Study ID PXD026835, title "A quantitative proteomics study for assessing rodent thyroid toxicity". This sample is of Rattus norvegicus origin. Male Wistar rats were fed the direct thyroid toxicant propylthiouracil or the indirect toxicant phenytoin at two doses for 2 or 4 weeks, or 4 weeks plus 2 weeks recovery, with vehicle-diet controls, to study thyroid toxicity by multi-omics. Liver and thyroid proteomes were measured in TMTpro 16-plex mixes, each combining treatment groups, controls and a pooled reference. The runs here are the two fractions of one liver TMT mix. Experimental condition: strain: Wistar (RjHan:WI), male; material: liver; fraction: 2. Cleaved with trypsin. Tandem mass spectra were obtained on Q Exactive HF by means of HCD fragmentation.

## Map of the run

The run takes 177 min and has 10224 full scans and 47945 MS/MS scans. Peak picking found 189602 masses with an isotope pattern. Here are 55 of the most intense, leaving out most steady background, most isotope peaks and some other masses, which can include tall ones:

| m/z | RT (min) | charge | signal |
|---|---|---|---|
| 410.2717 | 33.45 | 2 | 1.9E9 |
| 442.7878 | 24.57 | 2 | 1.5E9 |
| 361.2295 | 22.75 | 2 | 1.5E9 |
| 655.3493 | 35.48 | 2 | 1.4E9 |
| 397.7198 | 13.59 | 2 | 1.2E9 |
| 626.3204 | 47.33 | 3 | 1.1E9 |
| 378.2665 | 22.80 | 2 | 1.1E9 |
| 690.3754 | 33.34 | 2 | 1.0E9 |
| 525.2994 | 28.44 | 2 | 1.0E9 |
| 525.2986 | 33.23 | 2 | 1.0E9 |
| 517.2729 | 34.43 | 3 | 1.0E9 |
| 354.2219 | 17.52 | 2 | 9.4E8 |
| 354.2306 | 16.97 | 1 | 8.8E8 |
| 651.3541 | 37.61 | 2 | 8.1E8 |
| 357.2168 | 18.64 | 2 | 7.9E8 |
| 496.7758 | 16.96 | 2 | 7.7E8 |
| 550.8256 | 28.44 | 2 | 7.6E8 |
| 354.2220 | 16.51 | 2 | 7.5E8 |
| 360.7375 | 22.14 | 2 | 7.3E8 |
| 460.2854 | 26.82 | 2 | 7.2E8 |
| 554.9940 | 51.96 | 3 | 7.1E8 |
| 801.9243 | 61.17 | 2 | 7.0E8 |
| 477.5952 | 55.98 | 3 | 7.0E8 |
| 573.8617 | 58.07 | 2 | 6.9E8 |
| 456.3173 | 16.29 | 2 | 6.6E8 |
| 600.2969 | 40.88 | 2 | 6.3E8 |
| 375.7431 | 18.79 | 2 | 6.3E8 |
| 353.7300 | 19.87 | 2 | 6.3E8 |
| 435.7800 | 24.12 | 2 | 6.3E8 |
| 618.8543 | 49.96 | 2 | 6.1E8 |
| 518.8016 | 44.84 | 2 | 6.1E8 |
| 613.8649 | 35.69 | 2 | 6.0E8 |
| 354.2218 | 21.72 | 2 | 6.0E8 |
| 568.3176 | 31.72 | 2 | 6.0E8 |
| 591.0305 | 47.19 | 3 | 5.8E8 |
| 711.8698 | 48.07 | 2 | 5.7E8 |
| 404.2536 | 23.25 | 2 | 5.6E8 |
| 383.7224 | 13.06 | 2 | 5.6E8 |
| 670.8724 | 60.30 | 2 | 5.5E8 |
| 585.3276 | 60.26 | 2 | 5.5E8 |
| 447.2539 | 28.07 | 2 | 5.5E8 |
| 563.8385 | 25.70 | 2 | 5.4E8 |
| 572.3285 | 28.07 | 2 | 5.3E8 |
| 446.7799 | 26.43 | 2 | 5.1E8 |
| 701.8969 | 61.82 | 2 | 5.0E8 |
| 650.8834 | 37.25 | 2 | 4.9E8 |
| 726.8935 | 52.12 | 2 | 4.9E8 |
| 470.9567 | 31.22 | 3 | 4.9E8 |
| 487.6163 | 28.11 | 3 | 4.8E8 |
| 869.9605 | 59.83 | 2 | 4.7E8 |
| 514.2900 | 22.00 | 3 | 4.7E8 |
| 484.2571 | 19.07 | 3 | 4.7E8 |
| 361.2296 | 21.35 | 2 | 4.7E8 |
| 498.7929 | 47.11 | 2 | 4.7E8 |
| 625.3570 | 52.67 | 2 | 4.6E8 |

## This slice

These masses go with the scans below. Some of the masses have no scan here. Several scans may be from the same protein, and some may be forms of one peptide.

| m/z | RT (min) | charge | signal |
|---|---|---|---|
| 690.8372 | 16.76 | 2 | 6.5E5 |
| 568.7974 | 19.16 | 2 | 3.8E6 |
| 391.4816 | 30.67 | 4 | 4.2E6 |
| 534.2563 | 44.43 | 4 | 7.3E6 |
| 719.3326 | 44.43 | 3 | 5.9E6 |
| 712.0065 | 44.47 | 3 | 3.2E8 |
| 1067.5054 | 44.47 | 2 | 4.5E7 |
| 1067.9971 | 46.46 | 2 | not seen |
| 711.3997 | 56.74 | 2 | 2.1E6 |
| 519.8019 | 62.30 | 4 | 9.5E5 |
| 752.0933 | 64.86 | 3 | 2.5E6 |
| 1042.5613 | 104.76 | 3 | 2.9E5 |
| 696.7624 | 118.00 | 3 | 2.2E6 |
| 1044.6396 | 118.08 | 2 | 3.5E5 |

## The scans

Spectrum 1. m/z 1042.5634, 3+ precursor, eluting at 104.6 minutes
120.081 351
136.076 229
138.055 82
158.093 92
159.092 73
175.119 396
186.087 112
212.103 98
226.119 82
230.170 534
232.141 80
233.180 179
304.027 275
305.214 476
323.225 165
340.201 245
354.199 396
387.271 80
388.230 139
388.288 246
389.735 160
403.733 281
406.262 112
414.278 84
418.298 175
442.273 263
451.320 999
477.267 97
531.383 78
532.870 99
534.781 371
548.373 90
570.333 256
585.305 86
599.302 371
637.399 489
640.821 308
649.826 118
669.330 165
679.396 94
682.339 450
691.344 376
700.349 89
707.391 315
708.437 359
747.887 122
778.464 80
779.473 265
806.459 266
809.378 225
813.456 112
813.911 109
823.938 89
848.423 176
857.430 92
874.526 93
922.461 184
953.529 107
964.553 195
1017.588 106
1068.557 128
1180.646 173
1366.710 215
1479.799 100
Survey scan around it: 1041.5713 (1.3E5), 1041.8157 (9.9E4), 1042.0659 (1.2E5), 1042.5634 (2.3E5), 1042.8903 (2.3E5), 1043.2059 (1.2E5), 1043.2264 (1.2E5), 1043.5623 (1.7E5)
Marked peaks: imm F at 120.081 | imm Y at 136.076 | y1-NH3 at 158.093 | y1 at 175.119 | intact tag at 305.214 | y3 at 387.271 | b1 at 406.262 | b4 at 809.378 | b8²⁺ at 823.938 | b5 at 922.461 | y9 at 1017.588 | y10 at 1180.646 | y12 at 1366.710 | y13 at 1479.799
Suggested sequence: [TMTpro]-TNC[Carbamidomethyl]ELYEK[TMTpro]LGEYGFQNAILVR
Chance of being right: 0.90
Protein: a variant or close relative of Albumin (Alb, P02770)

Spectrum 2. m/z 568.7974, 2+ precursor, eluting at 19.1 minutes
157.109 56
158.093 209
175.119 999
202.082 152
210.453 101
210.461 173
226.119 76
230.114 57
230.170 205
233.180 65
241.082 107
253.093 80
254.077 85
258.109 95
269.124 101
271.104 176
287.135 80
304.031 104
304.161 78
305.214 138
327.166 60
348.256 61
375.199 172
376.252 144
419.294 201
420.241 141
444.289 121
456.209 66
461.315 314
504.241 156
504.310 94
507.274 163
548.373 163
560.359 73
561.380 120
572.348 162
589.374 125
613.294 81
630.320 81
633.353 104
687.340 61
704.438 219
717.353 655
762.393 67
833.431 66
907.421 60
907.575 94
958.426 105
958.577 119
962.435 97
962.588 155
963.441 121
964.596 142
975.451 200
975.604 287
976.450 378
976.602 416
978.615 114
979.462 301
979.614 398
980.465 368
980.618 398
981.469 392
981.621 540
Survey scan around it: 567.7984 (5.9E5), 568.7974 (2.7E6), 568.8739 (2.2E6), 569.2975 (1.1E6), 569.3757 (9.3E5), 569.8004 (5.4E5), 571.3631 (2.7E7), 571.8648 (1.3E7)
Marked peaks: y1-H2O at 157.109 | y1-NH3 at 158.093 | y1 at 175.119 | y2-NH3 at 287.135 | y2 at 304.161 | intact tag at 305.214 | a1 at 348.256 | y3 at 375.199 | b1 at 376.252 | y4 at 504.241 | b2 at 504.310 | b3 at 633.353 | b4 at 762.393 | b5 at 833.431
Suggested sequence: [TMTpro]-AQEEAER
Chance of being right: 0.80
Other candidates: another sequence or form (0.20)
Protein: Plectin (Plec, P30427) (or a close relative), if the peptide is right

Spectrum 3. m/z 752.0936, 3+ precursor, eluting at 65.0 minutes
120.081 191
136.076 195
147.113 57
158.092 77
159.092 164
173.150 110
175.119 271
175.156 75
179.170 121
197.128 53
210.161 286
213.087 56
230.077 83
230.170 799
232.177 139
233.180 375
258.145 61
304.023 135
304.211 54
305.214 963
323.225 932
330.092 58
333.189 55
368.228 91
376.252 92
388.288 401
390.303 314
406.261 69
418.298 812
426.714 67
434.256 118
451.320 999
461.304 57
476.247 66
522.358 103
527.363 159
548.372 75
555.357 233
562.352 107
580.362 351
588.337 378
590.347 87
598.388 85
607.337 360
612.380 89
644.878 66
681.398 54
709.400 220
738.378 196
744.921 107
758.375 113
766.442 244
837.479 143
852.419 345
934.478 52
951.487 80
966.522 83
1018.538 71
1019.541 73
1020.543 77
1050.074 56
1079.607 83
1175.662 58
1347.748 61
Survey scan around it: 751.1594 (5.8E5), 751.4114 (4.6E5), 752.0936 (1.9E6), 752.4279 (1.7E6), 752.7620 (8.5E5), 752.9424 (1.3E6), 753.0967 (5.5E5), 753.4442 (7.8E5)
Marked peaks: no assignments
Suggested sequence: none found

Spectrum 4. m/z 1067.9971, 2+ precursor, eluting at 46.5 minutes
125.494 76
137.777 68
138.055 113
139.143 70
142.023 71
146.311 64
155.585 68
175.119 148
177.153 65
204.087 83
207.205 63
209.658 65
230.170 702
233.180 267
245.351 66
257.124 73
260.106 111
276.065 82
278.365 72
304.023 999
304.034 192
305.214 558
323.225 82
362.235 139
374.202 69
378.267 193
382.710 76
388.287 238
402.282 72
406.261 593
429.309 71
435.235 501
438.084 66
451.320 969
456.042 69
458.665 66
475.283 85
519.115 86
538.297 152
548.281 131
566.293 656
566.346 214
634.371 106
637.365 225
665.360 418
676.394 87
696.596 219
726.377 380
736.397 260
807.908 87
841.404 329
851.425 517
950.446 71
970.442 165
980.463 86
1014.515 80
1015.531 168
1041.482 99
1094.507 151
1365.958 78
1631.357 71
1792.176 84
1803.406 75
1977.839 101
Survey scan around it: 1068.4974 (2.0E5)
Marked peaks: int(C[Carbamidomethyl]V) at 260.106 | int(N[Deamidated]C[Carbamidomethyl]) at 276.065 | intact tag at 305.214 | a1 at 378.267 | b1 at 406.261 | y1 at 451.320 | a2 at 538.297 | b2-H2O at 548.281 | b2 at 566.293 | y2 at 566.346 | a3 at 637.365 | b3 at 665.360 | y3 at 726.377 | b4 at 736.397 | y4 at 841.404 | b5 at 851.425 | y5 at 970.442 | b6 at 980.463 | y6 at 1041.482 | b7 at 1094.507
Suggested sequence: [TMTpro]-TC[Carbamidomethyl]VADENAEN[Deamidated]C[Carbamidomethyl]DK[TMTpro]
Chance of being right: 0.99
Protein: Albumin (Alb, P02770)

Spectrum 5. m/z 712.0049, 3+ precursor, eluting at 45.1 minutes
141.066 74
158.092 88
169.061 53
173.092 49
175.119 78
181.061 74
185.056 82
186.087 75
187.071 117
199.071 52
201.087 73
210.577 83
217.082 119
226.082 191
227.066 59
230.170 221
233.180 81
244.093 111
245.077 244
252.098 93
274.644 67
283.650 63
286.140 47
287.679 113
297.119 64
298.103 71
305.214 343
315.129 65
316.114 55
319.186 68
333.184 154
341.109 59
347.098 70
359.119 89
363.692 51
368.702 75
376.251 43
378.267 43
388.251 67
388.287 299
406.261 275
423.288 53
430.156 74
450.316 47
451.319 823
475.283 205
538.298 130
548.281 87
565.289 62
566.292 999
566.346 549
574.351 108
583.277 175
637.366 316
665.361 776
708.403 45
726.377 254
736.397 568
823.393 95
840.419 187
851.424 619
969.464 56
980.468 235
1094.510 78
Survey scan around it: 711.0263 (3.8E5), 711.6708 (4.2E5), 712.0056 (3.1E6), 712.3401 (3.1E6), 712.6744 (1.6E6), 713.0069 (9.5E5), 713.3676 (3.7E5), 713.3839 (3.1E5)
Against scan 4, this peptide measures about 0.99 Da lighter. Shared peaks include scan 4's b3, b4, b5, b6, b7, y1, y2 and y3. Shifted by that mass: scan 4's y4 to 840.419, y5 to 969.464.
Marked peaks: int(NA-CO) at 158.092 | int(AE-CO) at 173.092 | int(NA) at 186.087 | int(AD) at 187.071 | int(AE) at 201.087 | int(DE-CO) at 217.082 | int(EN-H2O) at 226.082 | int(DE-H2O) at 227.066 | int(EN) at 244.093 | int(DE) at 245.077 | int(VAD) at 286.140 | int(ENA-H2O) at 297.119 | int(ADE-H2O) at 298.103 | intact tag at 305.214 | int(ENA) at 315.129 | int(ADE) at 316.114 | int(DEN-H2O) at 341.109 | int(DEN) at 359.119 | y3²⁺ at 363.692 | a1 at 378.267 | b1 at 406.261 | int(ADEN) at 430.156 | y1 at 451.319 | a2 at 538.298 | b2-H2O at 548.281 | b2 at 566.292 | y2 at 566.346 | a3 at 637.366 | b3 at 665.361 | a4 at 708.403 | y3 at 726.377 | b4 at 736.397 | y4-NH3 at 823.393 | y4 at 840.419 | b5 at 851.424 | y5 at 969.464 | b6 at 980.468 | b7 at 1094.510
Suggested sequence: [TMTpro]-TC[Carbamidomethyl]VADENAENC[Carbamidomethyl]DK[TMTpro]
Chance of being right: 0.99
Protein: Albumin (Alb, P02770)

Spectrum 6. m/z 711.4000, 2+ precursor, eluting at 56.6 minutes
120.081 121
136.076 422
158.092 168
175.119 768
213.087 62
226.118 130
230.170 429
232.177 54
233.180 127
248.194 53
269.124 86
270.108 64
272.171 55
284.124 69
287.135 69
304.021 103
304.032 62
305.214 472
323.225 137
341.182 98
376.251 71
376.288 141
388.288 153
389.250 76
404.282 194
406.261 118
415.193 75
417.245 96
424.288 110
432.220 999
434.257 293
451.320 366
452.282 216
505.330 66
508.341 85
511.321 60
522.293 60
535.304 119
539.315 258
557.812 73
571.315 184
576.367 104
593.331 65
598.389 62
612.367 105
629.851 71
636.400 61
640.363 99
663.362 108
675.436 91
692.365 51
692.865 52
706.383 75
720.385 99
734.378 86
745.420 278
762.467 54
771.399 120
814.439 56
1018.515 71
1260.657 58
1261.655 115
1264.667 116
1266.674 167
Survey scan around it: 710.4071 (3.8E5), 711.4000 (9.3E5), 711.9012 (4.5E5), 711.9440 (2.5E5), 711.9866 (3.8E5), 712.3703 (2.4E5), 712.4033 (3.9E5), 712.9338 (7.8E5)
Marked peaks: y1-NH3 at 158.092 | y1 at 175.119 | y2-NH3 at 287.135 | intact tag at 305.214 | a1 at 376.288 | b1 at 404.282 | y4-NH3 at 415.193 | y4 at 432.220 | b2 at 505.330 | b3 at 576.367 | b4 at 675.436 | b5 at 762.467 | y10 at 1018.515
Suggested sequence: [TMTpro]-VTAVSIDGAER
Chance of being right: 0.99
Protein: Torsin-1A-interacting protein 2 (Tor1aip2, Q6P752)

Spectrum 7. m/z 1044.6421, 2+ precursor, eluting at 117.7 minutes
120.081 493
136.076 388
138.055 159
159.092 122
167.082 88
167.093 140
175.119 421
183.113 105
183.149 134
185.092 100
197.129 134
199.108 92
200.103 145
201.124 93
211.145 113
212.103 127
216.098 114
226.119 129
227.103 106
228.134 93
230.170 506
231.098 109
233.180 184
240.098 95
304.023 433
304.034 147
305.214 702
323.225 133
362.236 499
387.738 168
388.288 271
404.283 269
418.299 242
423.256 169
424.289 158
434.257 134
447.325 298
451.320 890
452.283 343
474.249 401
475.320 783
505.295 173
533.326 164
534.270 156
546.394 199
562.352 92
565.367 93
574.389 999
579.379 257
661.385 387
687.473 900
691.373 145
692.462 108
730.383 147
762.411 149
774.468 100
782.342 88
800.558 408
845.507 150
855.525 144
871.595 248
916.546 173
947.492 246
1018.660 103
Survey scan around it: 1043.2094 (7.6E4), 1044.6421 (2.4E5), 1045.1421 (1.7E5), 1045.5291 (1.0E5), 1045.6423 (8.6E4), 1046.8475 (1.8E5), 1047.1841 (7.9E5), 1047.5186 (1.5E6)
Marked peaks: imm F at 120.081 | imm Y at 136.076 | int(SQ) at 216.098 | intact tag at 305.214 | b1 at 362.236 | a2 at 447.325 | y1 at 451.320 | b2 at 475.320 | a3 at 546.394 | y2-NH3 at 562.352 | b3 at 574.389 | y2 at 579.379 | b4 at 687.473 | y3 at 692.462 | b5 at 800.558 | y4 at 855.525 | b6 at 871.595 | b7 at 1018.660
Suggested sequence: [TMTpro]-GLVLIAFSQYLQK[TMTpro]
Chance of being right: 0.99
Protein: Albumin (Alb, P02770)

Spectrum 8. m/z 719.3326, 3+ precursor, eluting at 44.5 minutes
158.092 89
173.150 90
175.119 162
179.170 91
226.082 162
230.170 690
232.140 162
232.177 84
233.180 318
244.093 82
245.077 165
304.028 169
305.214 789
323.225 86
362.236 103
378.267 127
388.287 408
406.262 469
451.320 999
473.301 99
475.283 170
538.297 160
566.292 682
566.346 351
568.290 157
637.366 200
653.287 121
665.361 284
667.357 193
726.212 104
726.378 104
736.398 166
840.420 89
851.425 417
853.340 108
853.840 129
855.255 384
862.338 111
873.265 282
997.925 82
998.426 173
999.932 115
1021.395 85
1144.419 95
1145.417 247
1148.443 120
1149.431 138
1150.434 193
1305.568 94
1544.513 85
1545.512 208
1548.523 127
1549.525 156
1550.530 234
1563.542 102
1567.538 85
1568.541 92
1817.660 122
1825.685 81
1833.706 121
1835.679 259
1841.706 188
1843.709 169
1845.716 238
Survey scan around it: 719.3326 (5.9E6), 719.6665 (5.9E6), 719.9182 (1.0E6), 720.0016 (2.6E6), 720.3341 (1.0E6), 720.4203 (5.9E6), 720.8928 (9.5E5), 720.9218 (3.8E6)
Against scan 5, the neutral mass is about 21.98 Da heavier. The peaks in common include that scan's b2, b3, b4, b5, y1, y2, y3 and y4.
Marked peaks: intact tag at 305.214 | a1 at 378.267 | b1 at 406.262 | y1 at 451.320 | a2 at 538.297 | b2 at 566.292 | y2 at 566.346 | a3 at 637.366 | y8²⁺ at 653.287 | b3 at 665.361 | y3 at 726.378 | b4 at 736.398 | y4 at 840.420 | b5 at 851.425 | y8 at 1305.568
Suggested sequence: [TMTpro]-TC[Carbamidomethyl]VADENAENC[Carbamidomethyl]DK[TMTpro] and a sodium ion in place of a proton (+21.982 Da), position not fixed by the fragments
Chance of being right: 0.90
Protein: Albumin (Alb, P02770)

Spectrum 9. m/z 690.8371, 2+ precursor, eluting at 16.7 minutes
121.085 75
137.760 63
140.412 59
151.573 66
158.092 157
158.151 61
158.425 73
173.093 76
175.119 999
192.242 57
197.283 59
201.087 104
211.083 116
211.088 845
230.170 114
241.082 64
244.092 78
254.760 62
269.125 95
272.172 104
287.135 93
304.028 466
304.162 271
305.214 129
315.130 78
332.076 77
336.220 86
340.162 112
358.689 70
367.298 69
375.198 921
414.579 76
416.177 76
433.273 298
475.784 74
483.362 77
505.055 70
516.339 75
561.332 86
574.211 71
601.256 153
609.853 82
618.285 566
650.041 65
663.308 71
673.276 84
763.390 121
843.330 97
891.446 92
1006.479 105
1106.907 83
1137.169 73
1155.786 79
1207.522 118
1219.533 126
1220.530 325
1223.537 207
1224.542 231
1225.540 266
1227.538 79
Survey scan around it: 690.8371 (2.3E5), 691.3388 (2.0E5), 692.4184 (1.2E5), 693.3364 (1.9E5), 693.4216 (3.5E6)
Marked peaks: y1-NH3 at 158.092 | int(AE-CO) at 173.093 | y1 at 175.119 | int(AE) at 201.087 | int(DQ) at 244.092 | y2-NH3 at 287.135 | y2 at 304.162 | intact tag at 305.214 | int(QDA) at 315.130 | y3 at 375.198 | b1 at 433.273 | b2 at 561.332 | y5-NH3 at 601.256 | y5 at 618.285 | b4 at 763.390 | b5 at 891.446 | b6 at 1006.479
Suggested sequence: [TMTpro]-QQSDQDAER
Chance of being right: 0.99
Protein: Plectin (Plec, P30427)

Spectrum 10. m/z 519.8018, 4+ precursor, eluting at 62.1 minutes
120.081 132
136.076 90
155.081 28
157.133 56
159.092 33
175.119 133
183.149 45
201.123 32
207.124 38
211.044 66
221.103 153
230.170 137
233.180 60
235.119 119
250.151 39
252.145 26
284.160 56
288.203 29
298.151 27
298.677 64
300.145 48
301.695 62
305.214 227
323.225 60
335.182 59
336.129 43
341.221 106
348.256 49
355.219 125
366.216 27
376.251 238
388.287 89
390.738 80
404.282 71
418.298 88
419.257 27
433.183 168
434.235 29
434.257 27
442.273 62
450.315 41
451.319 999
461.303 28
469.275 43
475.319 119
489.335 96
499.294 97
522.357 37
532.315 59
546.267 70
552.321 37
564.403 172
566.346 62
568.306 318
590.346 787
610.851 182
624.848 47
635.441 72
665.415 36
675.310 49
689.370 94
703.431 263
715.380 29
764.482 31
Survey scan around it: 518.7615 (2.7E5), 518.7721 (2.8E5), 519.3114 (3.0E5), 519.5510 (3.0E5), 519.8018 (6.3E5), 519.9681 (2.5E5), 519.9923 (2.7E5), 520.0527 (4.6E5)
Marked peaks: int(PH-CO) at 207.124 | int(PH) at 235.119 | intact tag at 305.214 | a1 at 348.256 | b1 at 376.251 | y1 at 451.319 | b6²⁺ at 469.275 | b2 at 475.319 | y2 at 564.403 | b3 at 590.346 | y3 at 635.441 | b4 at 703.431 | y4 at 764.482
Suggested sequence: [TMTpro]-AVDIPHM[Oxidation]DIEALK[TMTpro]
Chance of being right: 0.90
Protein: Large ribosomal subunit protein uL1 (Rpl10a, P62907)

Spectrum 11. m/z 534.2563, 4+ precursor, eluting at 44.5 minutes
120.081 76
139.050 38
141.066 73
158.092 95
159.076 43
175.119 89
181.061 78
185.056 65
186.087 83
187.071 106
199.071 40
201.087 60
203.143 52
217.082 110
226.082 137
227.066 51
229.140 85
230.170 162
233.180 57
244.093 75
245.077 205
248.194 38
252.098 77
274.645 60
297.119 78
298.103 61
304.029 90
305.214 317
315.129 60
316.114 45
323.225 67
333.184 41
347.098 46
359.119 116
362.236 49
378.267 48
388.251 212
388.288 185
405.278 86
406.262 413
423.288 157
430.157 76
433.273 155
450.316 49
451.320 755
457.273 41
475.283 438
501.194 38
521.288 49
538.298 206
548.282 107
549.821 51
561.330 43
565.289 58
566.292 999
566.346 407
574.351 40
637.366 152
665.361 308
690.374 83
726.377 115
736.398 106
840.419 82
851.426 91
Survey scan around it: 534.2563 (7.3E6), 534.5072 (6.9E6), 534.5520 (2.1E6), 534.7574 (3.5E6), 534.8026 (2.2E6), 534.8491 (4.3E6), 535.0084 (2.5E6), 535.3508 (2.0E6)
Same neutral mass as scan 5, at another charge. Recurring here: scan 5's b2, b3, b4, b5, y1, y2, y3 and y4.
Marked peaks: int(NA-CO) at 158.092 | int(AD-CO) at 159.076 | int(NA) at 186.087 | int(AD) at 187.071 | int(AE) at 201.087 | int(DE-CO) at 217.082 | int(EN-H2O) at 226.082 | int(DE-H2O) at 227.066 | int(EN) at 244.093 | int(DE) at 245.077 | int(ENA-H2O) at 297.119 | int(ADE-H2O) at 298.103 | intact tag at 305.214 | int(ENA) at 315.129 | int(ADE) at 316.114 | int(DEN) at 359.119 | a1 at 378.267 | b1 at 406.262 | int(ADEN) at 430.157 | y1 at 451.320 | a2 at 538.298 | b2-H2O at 548.282 | b2 at 566.292 | y2 at 566.346 | a3 at 637.366 | b3 at 665.361 | y3 at 726.377 | b4 at 736.398 | y4 at 840.419 | b5 at 851.426
Suggested sequence: [TMTpro]-TC[Carbamidomethyl]VADENAENC[Carbamidomethyl]DK[TMTpro]
Chance of being right: 0.99
Protein: Albumin (Alb, P02770)

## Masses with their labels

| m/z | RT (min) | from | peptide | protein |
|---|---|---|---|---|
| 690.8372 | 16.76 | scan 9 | [TMTpro]-QQSDQDAER | Plec |
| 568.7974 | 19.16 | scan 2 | [TMTpro]-AQEEAER (uncertain) | Plec (or a close relative), if the peptide is right |
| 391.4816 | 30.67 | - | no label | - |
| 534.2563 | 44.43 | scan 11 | [TMTpro]-TC[Carbamidomethyl]VADENAENC[Carbamidomethyl]DK[TMTpro] | Alb |
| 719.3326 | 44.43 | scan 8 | [TMTpro]-TC[Carbamidomethyl]VADENAENC[Carbamidomethyl]DK[TMTpro] plus a sodium ion in place of a proton (+21.982 Da), site not determined | Alb |
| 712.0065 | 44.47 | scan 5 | [TMTpro]-TC[Carbamidomethyl]VADENAENC[Carbamidomethyl]DK[TMTpro] | Alb |
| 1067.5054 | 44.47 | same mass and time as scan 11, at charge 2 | [TMTpro]-TC[Carbamidomethyl]VADENAENC[Carbamidomethyl]DK[TMTpro] | Alb |
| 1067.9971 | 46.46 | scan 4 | [TMTpro]-TC[Carbamidomethyl]VADENAEN[Deamidated]C[Carbamidomethyl]DK[TMTpro] | Alb |
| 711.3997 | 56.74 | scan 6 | [TMTpro]-VTAVSIDGAER | Tor1aip2 |
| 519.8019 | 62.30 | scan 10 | [TMTpro]-AVDIPHM[Oxidation]DIEALK[TMTpro] | Rpl10a |
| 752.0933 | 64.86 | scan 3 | no label | - |
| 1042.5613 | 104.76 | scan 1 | [TMTpro]-TNC[Carbamidomethyl]ELYEK[TMTpro]LGEYGFQNAILVR | a variant or close relative of Alb |
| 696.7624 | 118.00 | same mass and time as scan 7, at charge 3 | [TMTpro]-GLVLIAFSQYLQK[TMTpro] | Alb |
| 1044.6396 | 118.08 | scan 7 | [TMTpro]-GLVLIAFSQYLQK[TMTpro] | Alb |

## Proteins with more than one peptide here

- Scans 1, 4, 5, 7, 8 and 11: 3 peptides of Albumin (Alb, P02770) or of its close relatives.